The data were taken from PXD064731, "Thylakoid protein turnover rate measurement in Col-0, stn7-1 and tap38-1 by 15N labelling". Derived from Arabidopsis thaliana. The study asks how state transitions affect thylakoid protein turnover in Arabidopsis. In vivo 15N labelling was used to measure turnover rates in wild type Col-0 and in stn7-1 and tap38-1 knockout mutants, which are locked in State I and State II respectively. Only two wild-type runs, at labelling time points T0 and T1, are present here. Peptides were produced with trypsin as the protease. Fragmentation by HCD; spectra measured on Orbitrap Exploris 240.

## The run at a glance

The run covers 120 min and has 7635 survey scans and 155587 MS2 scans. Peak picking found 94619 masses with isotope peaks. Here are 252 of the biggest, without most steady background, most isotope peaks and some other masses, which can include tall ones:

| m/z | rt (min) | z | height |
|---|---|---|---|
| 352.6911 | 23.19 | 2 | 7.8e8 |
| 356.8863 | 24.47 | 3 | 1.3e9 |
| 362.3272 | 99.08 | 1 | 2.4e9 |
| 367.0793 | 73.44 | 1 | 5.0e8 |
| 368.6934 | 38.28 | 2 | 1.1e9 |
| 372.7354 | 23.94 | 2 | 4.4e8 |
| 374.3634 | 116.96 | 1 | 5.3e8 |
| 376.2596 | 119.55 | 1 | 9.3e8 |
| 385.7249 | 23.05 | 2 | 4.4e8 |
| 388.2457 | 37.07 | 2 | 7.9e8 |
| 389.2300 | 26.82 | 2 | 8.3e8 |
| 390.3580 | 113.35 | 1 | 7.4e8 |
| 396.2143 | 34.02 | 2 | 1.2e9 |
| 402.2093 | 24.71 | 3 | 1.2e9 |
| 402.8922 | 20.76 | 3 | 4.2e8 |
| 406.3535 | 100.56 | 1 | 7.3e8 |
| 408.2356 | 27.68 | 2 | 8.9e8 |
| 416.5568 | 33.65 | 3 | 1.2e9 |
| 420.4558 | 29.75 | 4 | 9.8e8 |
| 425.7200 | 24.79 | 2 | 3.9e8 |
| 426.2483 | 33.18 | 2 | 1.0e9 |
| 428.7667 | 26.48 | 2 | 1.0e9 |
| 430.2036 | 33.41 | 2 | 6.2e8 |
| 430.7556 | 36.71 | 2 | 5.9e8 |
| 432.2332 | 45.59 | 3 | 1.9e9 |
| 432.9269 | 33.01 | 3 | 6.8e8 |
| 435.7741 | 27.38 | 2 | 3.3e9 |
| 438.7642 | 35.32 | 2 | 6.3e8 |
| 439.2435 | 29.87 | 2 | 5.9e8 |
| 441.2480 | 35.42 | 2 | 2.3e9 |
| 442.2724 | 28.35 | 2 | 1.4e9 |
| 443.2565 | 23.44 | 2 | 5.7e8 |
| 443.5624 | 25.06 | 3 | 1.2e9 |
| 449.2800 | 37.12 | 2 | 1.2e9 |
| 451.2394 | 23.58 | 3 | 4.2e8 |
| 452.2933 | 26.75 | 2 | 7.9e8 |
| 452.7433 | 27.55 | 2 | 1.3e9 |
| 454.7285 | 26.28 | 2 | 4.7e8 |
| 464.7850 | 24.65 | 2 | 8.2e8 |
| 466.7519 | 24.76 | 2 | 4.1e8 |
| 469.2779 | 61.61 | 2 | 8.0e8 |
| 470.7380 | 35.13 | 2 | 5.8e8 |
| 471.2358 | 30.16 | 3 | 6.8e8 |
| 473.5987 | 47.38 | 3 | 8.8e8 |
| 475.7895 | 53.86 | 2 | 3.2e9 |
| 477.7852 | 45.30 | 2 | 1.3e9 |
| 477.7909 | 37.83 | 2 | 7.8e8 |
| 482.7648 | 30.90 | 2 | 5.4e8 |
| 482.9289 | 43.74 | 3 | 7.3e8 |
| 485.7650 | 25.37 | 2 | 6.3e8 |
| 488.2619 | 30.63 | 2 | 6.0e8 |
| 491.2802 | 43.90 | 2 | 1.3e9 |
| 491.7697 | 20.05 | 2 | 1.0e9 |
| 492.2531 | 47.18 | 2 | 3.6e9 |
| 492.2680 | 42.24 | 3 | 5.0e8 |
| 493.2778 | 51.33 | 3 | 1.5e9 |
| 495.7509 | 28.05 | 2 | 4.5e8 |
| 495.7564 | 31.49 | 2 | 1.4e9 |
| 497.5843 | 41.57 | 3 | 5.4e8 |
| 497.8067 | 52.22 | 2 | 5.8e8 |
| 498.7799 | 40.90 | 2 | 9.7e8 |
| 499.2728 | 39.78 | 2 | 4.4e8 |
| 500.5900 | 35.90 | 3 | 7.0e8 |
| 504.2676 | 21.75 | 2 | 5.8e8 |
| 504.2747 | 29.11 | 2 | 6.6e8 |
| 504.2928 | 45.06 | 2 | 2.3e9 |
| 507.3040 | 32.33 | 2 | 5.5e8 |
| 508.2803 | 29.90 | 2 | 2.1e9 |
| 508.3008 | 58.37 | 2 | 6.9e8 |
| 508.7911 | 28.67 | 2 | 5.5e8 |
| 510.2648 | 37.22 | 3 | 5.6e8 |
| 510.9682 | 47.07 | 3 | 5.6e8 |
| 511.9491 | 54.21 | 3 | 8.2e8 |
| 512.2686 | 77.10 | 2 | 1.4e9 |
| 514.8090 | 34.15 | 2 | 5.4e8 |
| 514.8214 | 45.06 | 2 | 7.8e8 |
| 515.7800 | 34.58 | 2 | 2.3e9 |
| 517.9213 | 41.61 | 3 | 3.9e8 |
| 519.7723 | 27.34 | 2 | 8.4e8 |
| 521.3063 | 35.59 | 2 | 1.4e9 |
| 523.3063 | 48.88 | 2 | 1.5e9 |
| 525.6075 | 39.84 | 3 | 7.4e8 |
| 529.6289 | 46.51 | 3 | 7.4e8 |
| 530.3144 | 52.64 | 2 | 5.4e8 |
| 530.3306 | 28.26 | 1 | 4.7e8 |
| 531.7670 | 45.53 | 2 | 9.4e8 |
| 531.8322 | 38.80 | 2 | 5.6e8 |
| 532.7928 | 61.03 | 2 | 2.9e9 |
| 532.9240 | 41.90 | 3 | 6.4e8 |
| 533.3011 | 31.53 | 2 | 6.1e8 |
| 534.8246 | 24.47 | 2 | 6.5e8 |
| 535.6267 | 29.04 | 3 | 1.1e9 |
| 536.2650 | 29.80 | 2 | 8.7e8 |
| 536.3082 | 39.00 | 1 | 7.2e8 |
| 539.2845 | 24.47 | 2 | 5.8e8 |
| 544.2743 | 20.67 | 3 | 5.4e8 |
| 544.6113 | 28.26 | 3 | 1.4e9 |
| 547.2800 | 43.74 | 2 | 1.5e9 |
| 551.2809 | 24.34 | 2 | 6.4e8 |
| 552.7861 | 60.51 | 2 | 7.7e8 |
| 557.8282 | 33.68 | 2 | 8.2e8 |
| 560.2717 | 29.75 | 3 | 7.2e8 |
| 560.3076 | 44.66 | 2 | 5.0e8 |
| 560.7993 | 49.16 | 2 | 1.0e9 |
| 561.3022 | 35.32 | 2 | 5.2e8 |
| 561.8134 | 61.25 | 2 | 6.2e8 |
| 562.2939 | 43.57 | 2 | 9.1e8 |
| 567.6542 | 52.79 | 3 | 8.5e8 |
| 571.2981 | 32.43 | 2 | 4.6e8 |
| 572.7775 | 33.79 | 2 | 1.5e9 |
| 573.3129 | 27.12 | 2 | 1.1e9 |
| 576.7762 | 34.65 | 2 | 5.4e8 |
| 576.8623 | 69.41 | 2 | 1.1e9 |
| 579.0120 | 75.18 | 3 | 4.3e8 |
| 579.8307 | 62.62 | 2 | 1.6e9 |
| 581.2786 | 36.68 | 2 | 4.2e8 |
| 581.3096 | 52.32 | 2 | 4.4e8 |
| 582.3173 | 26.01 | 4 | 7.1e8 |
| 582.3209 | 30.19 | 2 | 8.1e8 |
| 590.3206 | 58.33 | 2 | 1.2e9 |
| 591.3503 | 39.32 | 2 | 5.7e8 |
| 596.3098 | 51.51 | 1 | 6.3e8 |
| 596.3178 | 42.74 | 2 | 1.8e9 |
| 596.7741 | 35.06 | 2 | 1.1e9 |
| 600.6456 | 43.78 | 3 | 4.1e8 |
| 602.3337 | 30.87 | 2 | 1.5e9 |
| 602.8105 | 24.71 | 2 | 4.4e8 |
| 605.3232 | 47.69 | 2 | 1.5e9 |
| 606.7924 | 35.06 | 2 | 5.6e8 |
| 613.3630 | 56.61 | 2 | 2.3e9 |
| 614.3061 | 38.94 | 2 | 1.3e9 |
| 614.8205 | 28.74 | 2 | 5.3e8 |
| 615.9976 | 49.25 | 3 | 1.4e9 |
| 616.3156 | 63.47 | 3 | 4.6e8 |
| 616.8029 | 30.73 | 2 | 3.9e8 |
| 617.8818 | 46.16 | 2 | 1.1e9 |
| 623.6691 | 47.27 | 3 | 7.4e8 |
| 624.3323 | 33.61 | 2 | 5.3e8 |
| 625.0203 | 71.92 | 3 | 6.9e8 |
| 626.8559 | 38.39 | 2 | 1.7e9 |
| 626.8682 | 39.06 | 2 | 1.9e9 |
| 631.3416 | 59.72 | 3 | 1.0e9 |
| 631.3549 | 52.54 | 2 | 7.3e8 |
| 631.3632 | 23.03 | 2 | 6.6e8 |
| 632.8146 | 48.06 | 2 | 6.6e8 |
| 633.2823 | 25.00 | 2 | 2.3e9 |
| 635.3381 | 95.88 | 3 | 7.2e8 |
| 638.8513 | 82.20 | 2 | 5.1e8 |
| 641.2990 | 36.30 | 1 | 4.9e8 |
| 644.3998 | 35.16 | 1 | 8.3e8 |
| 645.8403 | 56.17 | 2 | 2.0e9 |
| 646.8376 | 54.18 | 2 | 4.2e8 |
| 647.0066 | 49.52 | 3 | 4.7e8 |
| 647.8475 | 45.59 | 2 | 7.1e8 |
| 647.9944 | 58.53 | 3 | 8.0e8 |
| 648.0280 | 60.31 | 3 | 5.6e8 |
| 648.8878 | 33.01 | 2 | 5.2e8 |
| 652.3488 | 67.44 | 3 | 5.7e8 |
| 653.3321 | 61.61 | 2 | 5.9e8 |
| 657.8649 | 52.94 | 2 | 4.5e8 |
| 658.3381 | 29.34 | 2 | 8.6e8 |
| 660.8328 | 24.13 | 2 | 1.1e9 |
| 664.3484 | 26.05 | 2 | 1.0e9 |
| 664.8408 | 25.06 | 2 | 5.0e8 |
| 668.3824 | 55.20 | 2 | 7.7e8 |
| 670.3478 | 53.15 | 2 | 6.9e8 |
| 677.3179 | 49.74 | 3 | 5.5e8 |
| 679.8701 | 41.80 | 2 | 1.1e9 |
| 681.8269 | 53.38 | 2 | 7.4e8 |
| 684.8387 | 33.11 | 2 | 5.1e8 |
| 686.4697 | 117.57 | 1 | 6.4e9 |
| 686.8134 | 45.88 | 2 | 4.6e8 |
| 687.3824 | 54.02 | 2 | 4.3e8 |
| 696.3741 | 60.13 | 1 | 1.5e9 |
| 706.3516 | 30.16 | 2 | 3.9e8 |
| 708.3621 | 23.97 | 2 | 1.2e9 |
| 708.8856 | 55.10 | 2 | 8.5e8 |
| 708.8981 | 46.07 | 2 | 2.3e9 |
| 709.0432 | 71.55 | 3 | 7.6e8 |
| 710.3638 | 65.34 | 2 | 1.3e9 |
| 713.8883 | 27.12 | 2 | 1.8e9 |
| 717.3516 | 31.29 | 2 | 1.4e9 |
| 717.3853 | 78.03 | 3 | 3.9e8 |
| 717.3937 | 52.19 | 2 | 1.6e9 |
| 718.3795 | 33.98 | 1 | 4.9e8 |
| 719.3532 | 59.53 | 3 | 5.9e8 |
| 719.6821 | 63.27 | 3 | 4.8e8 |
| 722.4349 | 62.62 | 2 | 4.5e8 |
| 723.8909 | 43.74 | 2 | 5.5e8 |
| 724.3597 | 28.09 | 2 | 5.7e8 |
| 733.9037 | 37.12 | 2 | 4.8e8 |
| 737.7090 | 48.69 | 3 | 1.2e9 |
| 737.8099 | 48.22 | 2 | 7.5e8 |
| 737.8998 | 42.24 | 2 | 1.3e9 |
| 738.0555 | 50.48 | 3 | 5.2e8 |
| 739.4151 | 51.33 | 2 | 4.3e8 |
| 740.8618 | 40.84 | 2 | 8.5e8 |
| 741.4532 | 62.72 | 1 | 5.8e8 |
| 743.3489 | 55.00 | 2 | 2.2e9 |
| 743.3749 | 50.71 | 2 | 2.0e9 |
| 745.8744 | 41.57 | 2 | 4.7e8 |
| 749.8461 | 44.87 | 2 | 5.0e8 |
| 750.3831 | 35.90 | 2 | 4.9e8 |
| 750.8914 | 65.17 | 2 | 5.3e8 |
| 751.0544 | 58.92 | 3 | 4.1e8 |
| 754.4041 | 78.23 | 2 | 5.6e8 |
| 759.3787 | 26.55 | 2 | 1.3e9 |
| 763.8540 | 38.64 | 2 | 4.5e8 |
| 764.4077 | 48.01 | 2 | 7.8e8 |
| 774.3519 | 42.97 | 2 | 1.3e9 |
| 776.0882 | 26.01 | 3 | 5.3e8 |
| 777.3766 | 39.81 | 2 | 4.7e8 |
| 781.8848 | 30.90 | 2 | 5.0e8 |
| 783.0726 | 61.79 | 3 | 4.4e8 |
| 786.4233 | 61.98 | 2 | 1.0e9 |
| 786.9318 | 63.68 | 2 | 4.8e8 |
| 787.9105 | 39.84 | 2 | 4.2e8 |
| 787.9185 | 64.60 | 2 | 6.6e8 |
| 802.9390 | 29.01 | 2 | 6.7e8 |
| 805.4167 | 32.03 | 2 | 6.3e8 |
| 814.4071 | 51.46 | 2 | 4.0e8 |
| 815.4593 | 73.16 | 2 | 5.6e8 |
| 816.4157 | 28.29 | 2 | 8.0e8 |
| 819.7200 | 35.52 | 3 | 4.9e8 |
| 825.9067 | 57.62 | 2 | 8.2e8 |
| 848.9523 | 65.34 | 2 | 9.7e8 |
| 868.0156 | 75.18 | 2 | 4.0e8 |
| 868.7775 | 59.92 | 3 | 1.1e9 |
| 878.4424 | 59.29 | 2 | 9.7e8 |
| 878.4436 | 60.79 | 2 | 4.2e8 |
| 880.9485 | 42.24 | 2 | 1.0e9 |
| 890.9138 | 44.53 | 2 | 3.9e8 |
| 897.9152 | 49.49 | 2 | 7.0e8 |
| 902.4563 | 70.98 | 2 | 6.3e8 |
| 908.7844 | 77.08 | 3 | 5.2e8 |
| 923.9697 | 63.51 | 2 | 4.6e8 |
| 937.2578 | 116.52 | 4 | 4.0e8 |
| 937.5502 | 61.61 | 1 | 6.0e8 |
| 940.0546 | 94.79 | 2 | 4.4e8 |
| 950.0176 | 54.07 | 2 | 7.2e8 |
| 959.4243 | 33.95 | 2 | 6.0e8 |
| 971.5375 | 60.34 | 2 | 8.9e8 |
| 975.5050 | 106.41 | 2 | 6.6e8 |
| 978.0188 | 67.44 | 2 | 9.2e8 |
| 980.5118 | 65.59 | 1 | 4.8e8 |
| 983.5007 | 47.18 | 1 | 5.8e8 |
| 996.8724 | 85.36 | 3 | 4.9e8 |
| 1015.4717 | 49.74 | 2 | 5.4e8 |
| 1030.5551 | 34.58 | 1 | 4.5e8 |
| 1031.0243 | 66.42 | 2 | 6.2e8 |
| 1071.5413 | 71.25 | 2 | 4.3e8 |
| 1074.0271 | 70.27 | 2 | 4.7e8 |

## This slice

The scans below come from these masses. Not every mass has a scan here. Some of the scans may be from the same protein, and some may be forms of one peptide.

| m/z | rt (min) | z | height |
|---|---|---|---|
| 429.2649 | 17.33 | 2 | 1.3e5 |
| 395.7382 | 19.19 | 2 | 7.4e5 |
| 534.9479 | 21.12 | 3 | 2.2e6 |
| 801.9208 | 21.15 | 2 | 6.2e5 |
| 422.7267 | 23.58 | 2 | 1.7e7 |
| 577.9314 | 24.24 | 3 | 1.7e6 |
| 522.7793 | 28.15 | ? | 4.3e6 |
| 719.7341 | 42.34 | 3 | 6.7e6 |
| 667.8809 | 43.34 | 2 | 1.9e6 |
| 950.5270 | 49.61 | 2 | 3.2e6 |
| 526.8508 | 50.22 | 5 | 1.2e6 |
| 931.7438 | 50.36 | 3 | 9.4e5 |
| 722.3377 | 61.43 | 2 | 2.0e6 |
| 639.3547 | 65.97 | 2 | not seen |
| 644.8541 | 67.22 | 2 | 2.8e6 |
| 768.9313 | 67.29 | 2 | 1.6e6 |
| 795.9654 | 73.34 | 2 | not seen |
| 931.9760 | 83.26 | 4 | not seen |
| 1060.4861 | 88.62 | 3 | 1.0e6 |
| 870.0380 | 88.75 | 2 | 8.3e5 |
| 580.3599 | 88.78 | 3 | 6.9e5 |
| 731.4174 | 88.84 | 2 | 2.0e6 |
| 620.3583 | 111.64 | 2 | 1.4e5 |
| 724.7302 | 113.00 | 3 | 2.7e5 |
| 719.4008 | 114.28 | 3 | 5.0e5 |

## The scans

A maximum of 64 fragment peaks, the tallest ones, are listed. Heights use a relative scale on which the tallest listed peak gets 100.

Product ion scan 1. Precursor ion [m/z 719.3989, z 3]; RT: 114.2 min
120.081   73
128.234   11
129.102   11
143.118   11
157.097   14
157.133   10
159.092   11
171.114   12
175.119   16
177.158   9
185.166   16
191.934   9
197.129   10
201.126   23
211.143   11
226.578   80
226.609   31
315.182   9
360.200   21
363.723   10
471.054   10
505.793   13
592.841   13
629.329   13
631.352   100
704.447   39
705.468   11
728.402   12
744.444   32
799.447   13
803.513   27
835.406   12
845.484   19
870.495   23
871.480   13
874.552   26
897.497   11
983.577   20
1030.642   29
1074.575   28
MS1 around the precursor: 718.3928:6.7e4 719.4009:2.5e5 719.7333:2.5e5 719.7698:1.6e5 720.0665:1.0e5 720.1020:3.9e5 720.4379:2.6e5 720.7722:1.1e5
ID: VGLDMLVAALVNDTIGTLAGGR (prob. 99%)
Protein: Hexokinase-2 (HXK2, P93834)
Interpreted peaks:
mz,ion
631.352,y7
744.444,y8
1074.575,y11
360.200,y4
983.577,b10
845.484,y9
175.119,y1
157.097,b2
799.447,b8
629.329,b6
728.402,b7
129.102,a2
363.723,y8-H2O²⁺
Likely also present: IAAIM[+15.9949]NALTLVGVAVGFVLLR (3+), giving y6 704.447, y7 803.513, y8 874.552, y10 1030.642

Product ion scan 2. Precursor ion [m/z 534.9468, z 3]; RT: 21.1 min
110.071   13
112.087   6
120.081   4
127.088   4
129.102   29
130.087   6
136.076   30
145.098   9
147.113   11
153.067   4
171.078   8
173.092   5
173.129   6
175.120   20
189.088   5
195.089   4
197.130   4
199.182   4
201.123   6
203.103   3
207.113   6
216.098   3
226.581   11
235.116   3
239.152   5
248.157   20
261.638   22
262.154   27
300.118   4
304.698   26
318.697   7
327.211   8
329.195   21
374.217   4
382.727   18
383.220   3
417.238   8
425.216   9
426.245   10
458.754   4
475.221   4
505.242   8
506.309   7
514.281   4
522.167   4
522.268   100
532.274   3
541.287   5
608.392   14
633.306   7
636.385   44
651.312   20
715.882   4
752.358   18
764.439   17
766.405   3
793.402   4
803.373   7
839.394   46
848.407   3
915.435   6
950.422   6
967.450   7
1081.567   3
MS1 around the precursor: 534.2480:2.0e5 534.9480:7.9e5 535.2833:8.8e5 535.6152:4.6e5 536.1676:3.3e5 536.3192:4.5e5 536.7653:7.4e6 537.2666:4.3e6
ID: ATRPPLQSTEPYSR (prob. 99%)
Protein: Dolichyl-diphosphooligosaccharide--protein glycosyltransferase subunit 2 (RPN2, Q93Z16)
Interpreted peaks:
mz,ion
522.268,y4
839.394,y7
636.385,b6
136.076,immonium Y
262.154,y2
261.638,y4²⁺
329.195,b3
651.312,y5
175.120,y1
752.358,y6
382.727,b7²⁺
764.439,b7
608.392,a6
426.245,b4
425.216,y3
145.098,a2
505.242,y4-NH3
171.078,internal ST-H2O
417.238,b8-H2O²⁺
318.697,b6²⁺
633.306,y5-H2O
967.450,y8
950.422,y8-NH3
112.087,immonium R-NH3
189.088,internal ST
541.287,b10²⁺
173.092,b2
475.221,y8-H2O²⁺
715.882,y12²⁺
374.217,b7-NH3²⁺
766.405,y13²⁺
1081.567,b10
532.274,b10-H2O²⁺
216.098,internal QS

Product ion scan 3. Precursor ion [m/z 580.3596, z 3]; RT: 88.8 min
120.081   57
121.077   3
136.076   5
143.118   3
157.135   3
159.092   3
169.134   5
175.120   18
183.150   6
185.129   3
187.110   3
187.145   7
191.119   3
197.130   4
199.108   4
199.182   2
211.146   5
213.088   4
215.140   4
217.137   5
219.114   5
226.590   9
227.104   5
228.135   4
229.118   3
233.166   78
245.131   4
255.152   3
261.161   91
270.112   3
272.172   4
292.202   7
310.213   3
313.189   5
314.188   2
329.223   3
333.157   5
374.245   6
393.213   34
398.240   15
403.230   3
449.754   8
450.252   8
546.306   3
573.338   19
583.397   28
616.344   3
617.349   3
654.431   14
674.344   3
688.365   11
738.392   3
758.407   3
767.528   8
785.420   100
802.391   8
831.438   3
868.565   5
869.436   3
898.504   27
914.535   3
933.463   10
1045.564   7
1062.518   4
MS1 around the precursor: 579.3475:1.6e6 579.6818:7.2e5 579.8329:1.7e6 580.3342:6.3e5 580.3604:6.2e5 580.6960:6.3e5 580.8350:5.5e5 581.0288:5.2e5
ID: FANLALAGLTLAPLVVR (prob. 99%)
Protein: Signal peptide peptidase (SPP, O81062)
Interpreted peaks:
mz,ion
120.081,immonium F
583.397,y5
175.120,y1
654.431,y6
292.202,y5²⁺
313.189,internal ALAG
868.565,y8
333.157,b3
219.114,b2
191.119,a2
310.213,internal PLV
Likely also present: IFLPDGLLDR (2+), giving b2 261.161, b3 374.245, y3 403.230, y5 573.338, y6 688.365, y7 785.420, y8 898.504

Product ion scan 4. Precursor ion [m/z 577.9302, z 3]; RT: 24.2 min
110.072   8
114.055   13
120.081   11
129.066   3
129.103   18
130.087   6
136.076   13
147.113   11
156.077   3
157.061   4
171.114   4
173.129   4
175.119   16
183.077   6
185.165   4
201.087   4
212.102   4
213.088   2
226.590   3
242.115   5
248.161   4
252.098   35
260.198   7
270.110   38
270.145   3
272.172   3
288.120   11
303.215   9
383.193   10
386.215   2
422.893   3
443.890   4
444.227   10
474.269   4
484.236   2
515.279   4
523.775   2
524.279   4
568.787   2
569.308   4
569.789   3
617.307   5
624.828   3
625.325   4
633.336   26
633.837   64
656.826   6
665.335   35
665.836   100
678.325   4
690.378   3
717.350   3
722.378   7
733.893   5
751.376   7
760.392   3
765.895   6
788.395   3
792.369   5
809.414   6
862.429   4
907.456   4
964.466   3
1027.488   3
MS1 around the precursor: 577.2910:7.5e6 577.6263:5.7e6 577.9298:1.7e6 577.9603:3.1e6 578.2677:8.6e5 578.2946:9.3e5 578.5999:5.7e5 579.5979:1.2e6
ID: TPNMSAMHSDTSPDLK (prob. 60%)
Protein: Hexokinase-2 (HXK2, P93834), if the peptide is right
Interpreted peaks:
mz,ion
129.103,y1-H2O
147.113,y1
110.072,immonium H
260.198,y2
130.087,y1-NH3
862.429,y8
171.114,a2

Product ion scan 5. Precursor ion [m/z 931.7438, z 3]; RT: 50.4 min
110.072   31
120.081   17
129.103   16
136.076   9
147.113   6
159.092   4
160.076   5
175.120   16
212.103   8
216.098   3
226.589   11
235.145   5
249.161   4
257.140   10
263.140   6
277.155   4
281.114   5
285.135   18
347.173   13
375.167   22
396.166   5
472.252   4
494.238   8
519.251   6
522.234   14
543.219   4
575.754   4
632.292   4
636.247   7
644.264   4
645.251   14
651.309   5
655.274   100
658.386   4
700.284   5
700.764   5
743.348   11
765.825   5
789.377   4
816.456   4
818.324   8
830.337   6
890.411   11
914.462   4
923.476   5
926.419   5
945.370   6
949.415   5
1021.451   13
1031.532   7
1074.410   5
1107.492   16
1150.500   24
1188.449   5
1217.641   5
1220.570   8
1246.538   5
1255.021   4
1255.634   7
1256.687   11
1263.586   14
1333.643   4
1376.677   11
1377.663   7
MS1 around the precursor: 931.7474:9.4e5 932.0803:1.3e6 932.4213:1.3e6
ID: HFEETGEDENTQLIEMFSHQTDR (prob. 99%)
Protein: Protein PLASTID TRANSCRIPTIONALLY ACTIVE 12, chloroplastic (PTAC12, F4IHY7)
Interpreted peaks:
mz,ion
110.072,immonium H
1150.500,y9
285.135,b2
120.081,immonium F
175.120,y1
1263.586,y10
645.251,b11²⁺
1021.451,y8
890.411,y7
743.348,y6
1376.677,y11
257.140,a2
636.247,b11-H2O²⁺
945.370,b8
519.251,y4
830.337,b7
765.825,b13²⁺
1074.410,b9
1188.449,b10
396.166,b3-H2O
700.764,b12-NH3²⁺
700.284,b12-H2O²⁺
1246.538,y10-NH3
632.292,y10²⁺
575.754,y9²⁺
644.264,b5
543.219,b4
216.098,internal NT

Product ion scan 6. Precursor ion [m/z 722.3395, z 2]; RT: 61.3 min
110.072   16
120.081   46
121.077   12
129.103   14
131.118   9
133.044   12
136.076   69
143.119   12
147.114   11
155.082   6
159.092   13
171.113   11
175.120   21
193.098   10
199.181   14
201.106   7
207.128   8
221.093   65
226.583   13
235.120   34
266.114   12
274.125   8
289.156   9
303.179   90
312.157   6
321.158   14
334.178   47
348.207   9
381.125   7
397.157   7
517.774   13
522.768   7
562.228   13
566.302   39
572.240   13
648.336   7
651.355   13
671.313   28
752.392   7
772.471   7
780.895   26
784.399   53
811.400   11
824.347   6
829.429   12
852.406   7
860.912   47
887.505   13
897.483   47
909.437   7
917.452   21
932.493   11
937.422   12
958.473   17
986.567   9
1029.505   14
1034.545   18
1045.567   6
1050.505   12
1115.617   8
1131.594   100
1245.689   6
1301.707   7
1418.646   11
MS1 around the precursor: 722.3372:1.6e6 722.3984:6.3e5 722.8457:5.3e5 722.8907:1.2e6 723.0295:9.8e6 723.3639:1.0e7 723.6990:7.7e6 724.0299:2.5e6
ID: EGPMAFYSEWVK (prob. 90%)
Protein: Protein PLASTID TRANSCRIPTIONALLY ACTIVE 12, chloroplastic (PTAC12, F4IHY7)
Interpreted peaks:
mz,ion
136.076,immonium Y
120.081,immonium F
958.473,y7
129.103,y1-H2O
1029.505,y8
159.092,immonium W
266.114,b3-H2O
811.400,y6
147.114,y1
648.336,y5
397.157,b4-H2O

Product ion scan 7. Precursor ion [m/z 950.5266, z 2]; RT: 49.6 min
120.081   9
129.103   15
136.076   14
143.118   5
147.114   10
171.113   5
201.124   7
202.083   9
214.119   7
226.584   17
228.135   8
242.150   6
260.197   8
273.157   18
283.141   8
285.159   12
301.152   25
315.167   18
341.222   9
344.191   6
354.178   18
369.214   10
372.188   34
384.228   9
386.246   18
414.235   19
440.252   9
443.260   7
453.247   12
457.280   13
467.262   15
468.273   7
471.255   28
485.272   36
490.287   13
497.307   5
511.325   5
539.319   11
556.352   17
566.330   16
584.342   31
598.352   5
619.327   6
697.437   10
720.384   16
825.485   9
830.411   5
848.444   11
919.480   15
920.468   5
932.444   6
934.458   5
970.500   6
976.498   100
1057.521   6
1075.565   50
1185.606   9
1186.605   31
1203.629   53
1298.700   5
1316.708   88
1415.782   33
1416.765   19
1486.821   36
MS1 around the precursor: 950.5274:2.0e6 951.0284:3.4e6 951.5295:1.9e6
ID: LSGGVAVIQVGAQTETELK (prob. 99%)
Protein: Chaperonin 60 subunit beta 1, chloroplastic (CPN60B1, P21240) (or a close relative)
Interpreted peaks:
mz,ion
976.498,y9
1316.708,y12
1203.629,y11
1075.565,y10
1486.821,y14
485.272,b6
1415.782,y13
1186.605,y11-NH3
584.342,b7
301.152,internal AQT
414.235,b5
315.167,b4
720.384,y6
566.330,b7-H2O
129.103,y1-H2O
467.262,b6-H2O
919.480,y8
457.280,a6
490.287,y4
285.159,internal QVG
848.444,y7
697.437,b8
147.114,y1
341.222,internal VIQ
202.083,internal SGG
1185.606,y11-H2O
825.485,b9
228.135,internal QV
260.197,y2
283.141,internal AQT-H2O
201.124,b2
214.119,internal GGV
619.327,y5
242.150,internal IQ
171.113,internal VA
143.118,internal VA-CO
1298.700,y12-H2O

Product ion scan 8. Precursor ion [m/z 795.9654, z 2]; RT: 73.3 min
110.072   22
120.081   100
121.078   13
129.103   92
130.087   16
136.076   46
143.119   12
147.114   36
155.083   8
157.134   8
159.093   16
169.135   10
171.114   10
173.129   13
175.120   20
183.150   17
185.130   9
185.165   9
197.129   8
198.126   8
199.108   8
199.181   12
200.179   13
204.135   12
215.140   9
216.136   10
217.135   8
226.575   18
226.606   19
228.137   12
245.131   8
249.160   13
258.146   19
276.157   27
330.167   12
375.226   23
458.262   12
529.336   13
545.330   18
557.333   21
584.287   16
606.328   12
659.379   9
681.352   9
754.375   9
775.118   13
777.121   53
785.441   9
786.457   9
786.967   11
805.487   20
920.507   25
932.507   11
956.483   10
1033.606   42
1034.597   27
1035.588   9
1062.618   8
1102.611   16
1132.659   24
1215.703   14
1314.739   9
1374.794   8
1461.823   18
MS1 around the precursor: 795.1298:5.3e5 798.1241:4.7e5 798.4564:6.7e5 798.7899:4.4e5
ID: KSELVLDFLGLVEK selected as M+1 (prob. 99%)
Protein: Dolichyl-diphosphooligosaccharide--protein glycosyltransferase subunit 2 (RPN2, Q93Z16)
Interpreted peaks:
mz,ion
120.081,immonium F
129.103,y1-H2O
1033.606,y9
147.114,y1
276.157,y2
920.507,y8
1132.659,y10
375.226,y3
557.333,b5
805.487,y7
258.146,y2-H2O
545.330,y5
1461.823,y13
130.087,y1-NH3
1102.611,b10
1215.703,b11
529.336,a5
143.119,internal LG-CO
330.167,internal SEL
458.262,b4
932.507,b8
216.136,b2
171.114,internal LG
786.457,prec-H2O²⁺
785.441,b7
198.126,b2-H2O
199.108,b2-NH3
1374.794,y12

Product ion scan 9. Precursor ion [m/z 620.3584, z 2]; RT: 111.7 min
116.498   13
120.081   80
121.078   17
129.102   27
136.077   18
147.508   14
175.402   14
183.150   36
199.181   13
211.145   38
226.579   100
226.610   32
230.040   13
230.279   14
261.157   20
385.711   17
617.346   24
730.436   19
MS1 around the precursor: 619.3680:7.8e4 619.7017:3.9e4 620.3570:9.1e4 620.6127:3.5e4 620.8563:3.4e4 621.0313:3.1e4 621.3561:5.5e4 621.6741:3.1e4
ID: no confident match

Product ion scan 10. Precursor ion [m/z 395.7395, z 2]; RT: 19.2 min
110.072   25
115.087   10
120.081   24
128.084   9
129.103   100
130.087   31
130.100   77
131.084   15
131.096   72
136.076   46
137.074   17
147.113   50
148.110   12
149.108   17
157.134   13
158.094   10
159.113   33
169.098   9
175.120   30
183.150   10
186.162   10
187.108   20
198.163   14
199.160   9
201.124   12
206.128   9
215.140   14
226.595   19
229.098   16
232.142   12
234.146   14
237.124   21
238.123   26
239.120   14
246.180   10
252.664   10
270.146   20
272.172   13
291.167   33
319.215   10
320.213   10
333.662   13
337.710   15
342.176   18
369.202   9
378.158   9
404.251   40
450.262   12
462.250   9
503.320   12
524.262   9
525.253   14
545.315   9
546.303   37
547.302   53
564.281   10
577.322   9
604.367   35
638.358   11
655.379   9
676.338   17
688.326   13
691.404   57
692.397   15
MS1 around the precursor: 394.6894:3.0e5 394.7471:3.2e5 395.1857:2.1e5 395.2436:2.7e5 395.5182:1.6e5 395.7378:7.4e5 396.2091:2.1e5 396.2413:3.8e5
ID: VSTVLGSK (prob. 99%)
Protein: Dolichyl-diphosphooligosaccharide--protein glycosyltransferase subunit 2 (RPN2, Q93Z16)
Interpreted peaks:
mz,ion
129.103,y1-H2O
691.404,y7
147.113,y1
404.251,y4
604.367,y6
291.167,y3
159.113,a2
130.087,y1-NH3
187.108,b2
270.146,b3-H2O
234.146,y2
503.320,y5
169.098,b2-H2O

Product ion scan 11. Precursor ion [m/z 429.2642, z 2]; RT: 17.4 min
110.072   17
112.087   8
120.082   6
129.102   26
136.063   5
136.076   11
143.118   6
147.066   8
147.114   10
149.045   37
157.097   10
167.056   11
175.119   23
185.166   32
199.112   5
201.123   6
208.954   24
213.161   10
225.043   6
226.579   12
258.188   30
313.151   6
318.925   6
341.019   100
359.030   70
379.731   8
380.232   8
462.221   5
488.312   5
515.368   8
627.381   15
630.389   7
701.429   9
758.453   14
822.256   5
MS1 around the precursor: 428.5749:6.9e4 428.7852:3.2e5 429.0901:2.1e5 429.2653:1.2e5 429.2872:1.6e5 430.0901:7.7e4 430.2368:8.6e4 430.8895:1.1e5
ID: VGADIVKR (prob. 90%)
Protein: Chaperonin 60 subunit beta 1, chloroplastic (CPN60B1, P21240)
Interpreted peaks:
mz,ion
258.188,y4²⁺
129.102,a2
175.119,y1
758.453,y7
157.097,b2
701.429,y6
112.087,immonium R-NH3
379.731,y7²⁺
515.368,y4
630.389,y5

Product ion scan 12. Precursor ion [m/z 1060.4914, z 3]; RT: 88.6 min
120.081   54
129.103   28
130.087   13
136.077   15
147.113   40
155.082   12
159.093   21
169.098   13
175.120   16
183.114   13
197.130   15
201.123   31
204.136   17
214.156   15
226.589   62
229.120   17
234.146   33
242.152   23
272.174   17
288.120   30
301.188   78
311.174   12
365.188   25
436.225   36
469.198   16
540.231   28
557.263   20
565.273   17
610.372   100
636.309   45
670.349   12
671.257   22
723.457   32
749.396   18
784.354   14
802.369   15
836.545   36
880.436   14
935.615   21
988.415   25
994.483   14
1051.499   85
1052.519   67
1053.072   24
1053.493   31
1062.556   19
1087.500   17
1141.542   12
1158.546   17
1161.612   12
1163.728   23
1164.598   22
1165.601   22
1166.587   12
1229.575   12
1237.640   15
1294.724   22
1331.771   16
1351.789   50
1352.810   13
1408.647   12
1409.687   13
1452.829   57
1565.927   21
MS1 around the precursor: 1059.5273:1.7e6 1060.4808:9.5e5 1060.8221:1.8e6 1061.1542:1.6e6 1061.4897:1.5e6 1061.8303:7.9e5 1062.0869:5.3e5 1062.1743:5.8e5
ID: EVEDSELADVAAVSAGNNDEIGNMIAEAMSK (prob. 99%)
Protein: Chaperonin 60 subunit beta 1, chloroplastic (CPN60B1, P21240)
Interpreted peaks:
mz,ion
1051.499,y10
636.309,y6
147.113,y1
436.225,y4
234.146,y2
201.123,a2
129.103,y1-H2O
988.415,b9
365.188,y3
242.152,internal VAA
1164.598,y11
1165.601,y11 M+1
671.257,b6-H2O
749.396,y7
565.273,y5
229.120,b2
1087.500,b10
1158.546,b11
802.369,b7
994.483,y9
784.354,b7-H2O
880.436,y8
130.087,y1-NH3
1408.647,y13
1229.575,b12

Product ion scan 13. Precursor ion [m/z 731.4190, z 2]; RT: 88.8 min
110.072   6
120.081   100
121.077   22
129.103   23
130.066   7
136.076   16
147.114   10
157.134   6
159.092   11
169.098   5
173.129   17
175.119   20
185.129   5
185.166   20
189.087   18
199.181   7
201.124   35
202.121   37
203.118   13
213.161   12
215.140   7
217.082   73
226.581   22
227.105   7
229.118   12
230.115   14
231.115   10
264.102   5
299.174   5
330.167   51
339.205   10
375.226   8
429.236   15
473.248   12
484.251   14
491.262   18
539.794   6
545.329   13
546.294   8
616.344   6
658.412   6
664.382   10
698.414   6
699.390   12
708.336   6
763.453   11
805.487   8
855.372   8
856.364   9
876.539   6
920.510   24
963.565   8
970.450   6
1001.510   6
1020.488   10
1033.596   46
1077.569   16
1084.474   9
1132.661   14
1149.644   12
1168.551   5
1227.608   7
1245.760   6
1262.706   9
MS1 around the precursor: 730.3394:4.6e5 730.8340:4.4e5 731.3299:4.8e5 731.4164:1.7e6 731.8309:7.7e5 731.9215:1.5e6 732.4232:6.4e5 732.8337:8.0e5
ID: SELVLDFLGLVEK (prob. 99%)
Protein: Dolichyl-diphosphooligosaccharide--protein glycosyltransferase subunit 2 (RPN2, Q93Z16)
Interpreted peaks:
mz,ion
120.081,immonium F
217.082,b2
330.167,b3
1033.596,y9
201.124,internal LD-CO
920.510,y8
129.103,y1-H2O
185.166,internal LV-CO
189.087,a2
429.236,b4
1132.661,y10
545.329,y5
229.118,internal LD
213.161,internal LV
147.114,y1
375.226,y3
805.487,y7
658.412,y6
1245.760,y11

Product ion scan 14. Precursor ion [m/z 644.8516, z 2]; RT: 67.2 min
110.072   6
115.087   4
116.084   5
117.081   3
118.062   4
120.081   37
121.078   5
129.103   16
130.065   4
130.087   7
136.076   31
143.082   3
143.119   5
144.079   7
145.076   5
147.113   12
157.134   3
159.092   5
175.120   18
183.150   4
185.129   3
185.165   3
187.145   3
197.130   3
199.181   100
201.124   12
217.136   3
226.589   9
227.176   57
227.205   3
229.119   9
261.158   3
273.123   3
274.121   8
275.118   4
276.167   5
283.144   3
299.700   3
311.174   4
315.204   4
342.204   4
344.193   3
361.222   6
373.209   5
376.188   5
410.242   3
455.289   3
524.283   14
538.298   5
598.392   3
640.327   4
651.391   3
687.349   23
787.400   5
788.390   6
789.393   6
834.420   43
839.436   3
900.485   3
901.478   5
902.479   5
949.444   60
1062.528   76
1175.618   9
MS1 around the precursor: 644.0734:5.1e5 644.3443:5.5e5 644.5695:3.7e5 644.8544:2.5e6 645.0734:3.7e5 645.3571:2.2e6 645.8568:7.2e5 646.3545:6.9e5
ID: LLLDFYYSVR (prob. 99%)
Protein: Dolichyl-diphosphooligosaccharide--protein glycosyltransferase subunit 2 (RPN2, Q93Z16)
Interpreted peaks:
mz,ion
199.181,a2
1062.528,y8
949.444,y7
227.176,b2
834.420,y6
120.081,immonium F
136.076,immonium Y
687.349,y5
175.120,y1
524.283,y4
201.124,internal LD-CO
1175.618,y9
229.119,internal LD
361.222,y3
376.188,internal LDF
342.204,internal LLD
344.193,y3-NH3
455.289,b4

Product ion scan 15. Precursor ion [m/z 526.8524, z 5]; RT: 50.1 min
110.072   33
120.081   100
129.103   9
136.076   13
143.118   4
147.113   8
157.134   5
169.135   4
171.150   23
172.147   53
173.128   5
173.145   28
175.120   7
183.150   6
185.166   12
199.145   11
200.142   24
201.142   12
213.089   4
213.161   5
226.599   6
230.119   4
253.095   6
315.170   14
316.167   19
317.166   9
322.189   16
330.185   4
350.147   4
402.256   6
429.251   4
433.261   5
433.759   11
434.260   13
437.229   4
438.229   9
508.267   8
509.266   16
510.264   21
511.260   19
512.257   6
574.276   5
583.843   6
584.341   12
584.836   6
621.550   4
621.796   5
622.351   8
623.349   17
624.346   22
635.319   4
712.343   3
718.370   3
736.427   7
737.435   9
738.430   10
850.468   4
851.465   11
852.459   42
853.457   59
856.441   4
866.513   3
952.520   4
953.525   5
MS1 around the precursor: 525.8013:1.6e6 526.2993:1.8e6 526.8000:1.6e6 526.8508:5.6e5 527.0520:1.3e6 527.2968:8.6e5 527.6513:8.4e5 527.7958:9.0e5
ID: FPDHPDIATLHDNFEHAVHDFR (prob. 60%)
Protein: Long chain acyl-CoA synthetase 6, peroxisomal (LACS6, Q8LPS1), if the peptide is right
Interpreted peaks:
mz,ion
120.081,immonium F
110.072,immonium H
322.189,y2
175.120,y1
574.276,y4

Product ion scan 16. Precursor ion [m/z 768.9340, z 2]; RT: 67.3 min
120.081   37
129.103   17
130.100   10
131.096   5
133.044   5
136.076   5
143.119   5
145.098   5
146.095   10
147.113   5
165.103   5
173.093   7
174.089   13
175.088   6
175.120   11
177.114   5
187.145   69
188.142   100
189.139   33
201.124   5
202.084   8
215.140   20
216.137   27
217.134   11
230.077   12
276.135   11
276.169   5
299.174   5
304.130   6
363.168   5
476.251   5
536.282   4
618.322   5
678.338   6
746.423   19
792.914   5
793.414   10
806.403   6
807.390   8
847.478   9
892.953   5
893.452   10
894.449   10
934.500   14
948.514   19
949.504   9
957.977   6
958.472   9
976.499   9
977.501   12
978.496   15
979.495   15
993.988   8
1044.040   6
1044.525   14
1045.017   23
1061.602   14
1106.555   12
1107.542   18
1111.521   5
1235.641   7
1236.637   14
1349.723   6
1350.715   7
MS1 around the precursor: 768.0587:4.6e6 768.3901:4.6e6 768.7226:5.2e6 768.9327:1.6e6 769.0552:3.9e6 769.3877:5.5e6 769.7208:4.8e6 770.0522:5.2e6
ID: LSFQLTTPLGNAFK (prob. 90%)
Protein: Dolichyl-diphosphooligosaccharide--protein glycosyltransferase subunit 2 (RPN2, Q93Z16)
Interpreted peaks:
mz,ion
120.081,immonium F
746.423,y7
948.514,y9
129.103,y1-H2O
1061.602,y10
276.169,y2-H2O
147.113,y1
476.251,b4
201.124,b2
536.282,y5

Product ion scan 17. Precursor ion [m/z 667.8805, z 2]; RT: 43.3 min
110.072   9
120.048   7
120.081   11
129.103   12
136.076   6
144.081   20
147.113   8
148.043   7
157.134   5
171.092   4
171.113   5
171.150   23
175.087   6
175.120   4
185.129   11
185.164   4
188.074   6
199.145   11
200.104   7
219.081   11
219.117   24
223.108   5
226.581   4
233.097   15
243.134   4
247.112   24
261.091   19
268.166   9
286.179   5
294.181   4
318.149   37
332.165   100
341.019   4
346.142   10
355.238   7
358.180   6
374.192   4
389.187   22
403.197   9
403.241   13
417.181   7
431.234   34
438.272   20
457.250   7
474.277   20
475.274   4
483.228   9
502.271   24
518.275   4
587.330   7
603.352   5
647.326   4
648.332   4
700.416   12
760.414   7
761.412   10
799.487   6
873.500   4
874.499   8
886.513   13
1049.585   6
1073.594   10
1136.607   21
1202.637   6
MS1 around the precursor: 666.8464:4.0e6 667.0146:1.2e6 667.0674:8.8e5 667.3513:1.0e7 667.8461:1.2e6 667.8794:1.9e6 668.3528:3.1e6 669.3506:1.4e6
ID: VVSYSVLLNQGR (prob. 99%)
Protein: Long chain acyl-CoA synthetase 6, peroxisomal (LACS6, Q8LPS1)
Interpreted peaks:
mz,ion
431.234,b4-H2O
171.150,a2
1136.607,y10
886.513,y8
700.416,y6
199.145,b2
268.166,b3-H2O
587.330,y5
1049.585,y9
136.076,immonium Y
799.487,y7
286.179,b3
175.120,y1

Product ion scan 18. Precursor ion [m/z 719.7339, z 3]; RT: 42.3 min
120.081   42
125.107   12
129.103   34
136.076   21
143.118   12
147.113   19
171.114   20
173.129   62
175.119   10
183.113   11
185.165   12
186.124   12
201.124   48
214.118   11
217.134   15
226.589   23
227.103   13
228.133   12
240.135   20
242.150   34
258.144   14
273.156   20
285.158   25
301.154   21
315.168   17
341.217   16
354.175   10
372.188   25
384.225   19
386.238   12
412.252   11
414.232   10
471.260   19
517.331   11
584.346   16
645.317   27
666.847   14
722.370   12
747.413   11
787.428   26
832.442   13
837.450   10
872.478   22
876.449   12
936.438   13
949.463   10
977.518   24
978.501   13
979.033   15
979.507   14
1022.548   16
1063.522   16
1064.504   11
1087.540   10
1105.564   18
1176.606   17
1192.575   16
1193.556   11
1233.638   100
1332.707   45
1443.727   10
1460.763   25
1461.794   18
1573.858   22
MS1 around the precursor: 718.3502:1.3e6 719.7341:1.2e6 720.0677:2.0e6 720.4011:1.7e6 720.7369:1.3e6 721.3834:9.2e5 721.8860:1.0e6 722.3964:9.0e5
Against scan 7, the neutral mass is about 257.14 Da heavier. Shared peaks include scan 7's b2, b4, b5, b7 and y1. Moved by the same mass: that scan's y2 to 517.331 (y4 here), y4 to 747.413 (y6 here), y6 to 977.518 (y8 here), y7 to 1105.564 (y9 here), y8 to 1176.606 (y10 here).
ID: LSGGVAVIQVGAQTETELKEK (prob. 99%)
Protein: Chaperonin 60 subunit beta 1, chloroplastic (CPN60B1, P21240) (or a close relative)
Interpreted peaks:
mz,ion
1233.638,y11
173.129,a2
201.124,b2
1332.707,y12
129.103,y1-H2O
242.150,internal IQ
787.428,y14²⁺
285.158,internal QVG
1460.763,y13
977.518,y8
872.478,y16²⁺
1573.858,y14
171.114,internal VA
240.135,b3-H2O
147.113,y1
1105.564,y9
315.168,b4
1176.606,y10
341.217,internal VIQ
1022.548,y20²⁺
584.346,b7
979.033,y19²⁺
666.847,y12²⁺
258.144,b3
386.238,y3-H2O
228.133,internal QV
143.118,internal VA-CO
722.370,y13-NH3²⁺
214.118,internal GGV
747.413,y6
183.113,b2-H2O
517.331,y4
414.232,b5
1443.727,y13-NH3

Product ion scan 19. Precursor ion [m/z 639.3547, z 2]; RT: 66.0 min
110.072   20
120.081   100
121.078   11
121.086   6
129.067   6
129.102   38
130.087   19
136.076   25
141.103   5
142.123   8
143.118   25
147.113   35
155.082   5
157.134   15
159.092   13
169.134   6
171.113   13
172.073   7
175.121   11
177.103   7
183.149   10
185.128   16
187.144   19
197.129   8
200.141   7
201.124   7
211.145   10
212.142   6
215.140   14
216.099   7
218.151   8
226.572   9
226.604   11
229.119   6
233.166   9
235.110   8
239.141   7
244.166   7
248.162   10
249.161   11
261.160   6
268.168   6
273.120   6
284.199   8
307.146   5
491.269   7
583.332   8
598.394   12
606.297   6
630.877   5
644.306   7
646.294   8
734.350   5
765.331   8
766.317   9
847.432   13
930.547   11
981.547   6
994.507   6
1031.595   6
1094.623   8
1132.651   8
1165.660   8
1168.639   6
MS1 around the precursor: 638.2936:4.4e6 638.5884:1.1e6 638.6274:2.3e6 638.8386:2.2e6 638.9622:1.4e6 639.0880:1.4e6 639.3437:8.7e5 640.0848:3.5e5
ID: GLLFLQDLAC[+57.0215]K (prob. 99%)
Protein: Reticulon-like protein B8 (RTNLB8, Q9SS37)
Interpreted peaks:
mz,ion
120.081,immonium F
129.102,y1-H2O
147.113,y1
143.118,a2
130.087,y1-NH3
171.113,b2
847.432,y7
284.199,b3
491.269,y4
121.086,immonium F M+1
994.507,y8
606.297,y5
734.350,y6
307.146,y2

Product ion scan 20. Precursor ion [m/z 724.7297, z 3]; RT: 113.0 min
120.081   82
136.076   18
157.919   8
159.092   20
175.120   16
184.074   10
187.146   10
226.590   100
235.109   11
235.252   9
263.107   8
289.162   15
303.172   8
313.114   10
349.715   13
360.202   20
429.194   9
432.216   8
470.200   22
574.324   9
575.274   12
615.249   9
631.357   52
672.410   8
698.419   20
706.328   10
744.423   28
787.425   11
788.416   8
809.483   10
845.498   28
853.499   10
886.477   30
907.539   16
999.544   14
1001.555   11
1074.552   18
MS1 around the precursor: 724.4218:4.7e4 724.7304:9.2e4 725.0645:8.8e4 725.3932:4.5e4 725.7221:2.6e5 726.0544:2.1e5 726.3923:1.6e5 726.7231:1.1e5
Relative to scan 1, the neutral mass is about 15.99 Da heavier. The peaks in common include that scan's y1, y4, y7, y9 and y11.
ID: VGLDM[+15.9949]LVAALVNDTIGTLAGGR (prob. 90%)
Protein: Hexokinase-2 (HXK2, P93834)
Interpreted peaks:
mz,ion
631.357,y7
886.477,b9
845.498,y9
744.423,y8
360.202,y4
1074.552,y11
175.120,y1
289.162,y3
999.544,b10
574.324,y6

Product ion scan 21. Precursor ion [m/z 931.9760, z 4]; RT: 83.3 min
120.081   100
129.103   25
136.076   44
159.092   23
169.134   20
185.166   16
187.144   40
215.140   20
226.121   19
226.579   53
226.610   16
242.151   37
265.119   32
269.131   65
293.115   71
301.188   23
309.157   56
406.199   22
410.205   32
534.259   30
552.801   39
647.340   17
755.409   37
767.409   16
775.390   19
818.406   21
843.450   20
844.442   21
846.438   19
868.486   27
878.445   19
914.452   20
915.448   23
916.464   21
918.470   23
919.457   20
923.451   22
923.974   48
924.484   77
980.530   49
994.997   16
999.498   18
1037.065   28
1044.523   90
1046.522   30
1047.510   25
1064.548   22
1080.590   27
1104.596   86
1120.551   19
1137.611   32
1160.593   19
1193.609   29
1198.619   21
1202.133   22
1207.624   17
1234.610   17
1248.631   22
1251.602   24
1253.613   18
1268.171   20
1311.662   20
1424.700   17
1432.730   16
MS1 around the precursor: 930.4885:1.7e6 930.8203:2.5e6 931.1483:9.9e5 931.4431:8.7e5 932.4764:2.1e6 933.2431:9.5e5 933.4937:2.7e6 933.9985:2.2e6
ID: YEIQLTIGDASMENSLLSNIGHIELDLPERPEK (prob. 90%)
Protein: Dolichyl-diphosphooligosaccharide--protein glycosyltransferase subunit 2 (RPN2, Q93Z16)
Interpreted peaks:
mz,ion
924.484,y16²⁺ M+1
293.115,b2
980.530,y17²⁺
923.974,y16²⁺
136.076,immonium Y
755.409,y6
1137.611,y20²⁺
265.119,a2
534.259,b4
1193.609,b32³⁺
1037.065,y18²⁺
868.486,y7
1080.590,y19²⁺
129.103,y1-H2O
406.199,b3
1064.548,y29³⁺
1202.133,y21²⁺
844.442,b7-NH3
647.340,b5
1207.624,y10-H2O
1432.730,y26²⁺

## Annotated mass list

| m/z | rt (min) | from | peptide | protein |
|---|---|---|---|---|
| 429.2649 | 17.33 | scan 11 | VGADIVKR | CPN60B1 |
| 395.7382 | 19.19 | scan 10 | VSTVLGSK | RPN2 |
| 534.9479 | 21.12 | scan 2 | ATRPPLQSTEPYSR | RPN2 |
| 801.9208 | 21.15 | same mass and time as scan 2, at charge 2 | ATRPPLQSTEPYSR | RPN2 |
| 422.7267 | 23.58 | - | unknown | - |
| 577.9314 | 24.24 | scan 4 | TPNMSAMHSDTSPDLK (uncertain) | HXK2, if the peptide is right |
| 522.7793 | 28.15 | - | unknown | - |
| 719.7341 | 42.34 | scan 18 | LSGGVAVIQVGAQTETELKEK | CPN60B1 (or a close relative) |
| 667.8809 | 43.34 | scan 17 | VVSYSVLLNQGR | LACS6 |
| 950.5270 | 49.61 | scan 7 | LSGGVAVIQVGAQTETELK | CPN60B1 (or a close relative) |
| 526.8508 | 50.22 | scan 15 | FPDHPDIATLHDNFEHAVHDFR (uncertain) | LACS6, if the peptide is right |
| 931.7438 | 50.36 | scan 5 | HFEETGEDENTQLIEMFSHQTDR | PTAC12 |
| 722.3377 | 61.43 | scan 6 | EGPMAFYSEWVK | PTAC12 |
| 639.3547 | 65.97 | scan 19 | GLLFLQDLAC[+57.0215]K | RTNLB8 |
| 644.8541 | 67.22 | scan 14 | LLLDFYYSVR | RPN2 |
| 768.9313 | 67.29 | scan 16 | LSFQLTTPLGNAFK | RPN2 |
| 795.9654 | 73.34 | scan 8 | KSELVLDFLGLVEK selected as M+1 | RPN2 |
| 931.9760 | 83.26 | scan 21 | YEIQLTIGDASMENSLLSNIGHIELDLPERPEK | RPN2 |
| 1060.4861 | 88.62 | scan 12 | EVEDSELADVAAVSAGNNDEIGNMIAEAMSK | CPN60B1 |
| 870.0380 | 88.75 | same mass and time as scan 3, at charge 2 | FANLALAGLTLAPLVVR | SPP |
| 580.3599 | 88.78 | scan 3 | FANLALAGLTLAPLVVR | SPP |
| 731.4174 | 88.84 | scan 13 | SELVLDFLGLVEK | RPN2 |
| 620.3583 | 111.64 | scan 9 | unknown | - |
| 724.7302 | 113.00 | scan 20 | VGLDM[+15.9949]LVAALVNDTIGTLAGGR | HXK2 |
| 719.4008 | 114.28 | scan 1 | VGLDMLVAALVNDTIGTLAGGR | HXK2 |

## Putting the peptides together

- Scans 2, 8, 10, 13, 14, 16 and 21: 7 peptides of Dolichyl-diphosphooligosaccharide--protein glycosyltransferase subunit 2 (RPN2, Q93Z16). These scans cover residues 128-137, 333-340, 466-479, 505-518 and 526-572 of its 691 residues.
- Scans 5 and 6: 2 peptides of Protein PLASTID TRANSCRIPTIONALLY ACTIVE 12, chloroplastic (PTAC12, F4IHY7). These scans cover residues 304-315 and 329-351 of its 527 residues.
- Scans 7, 11, 12 and 18: 4 peptides of Chaperonin 60 subunit beta 1, chloroplastic (CPN60B1, P21240). These scans cover residues 192-222, 426-446 and 494-501 of its 600 residues. 2 of the peptides could also come from a close relative.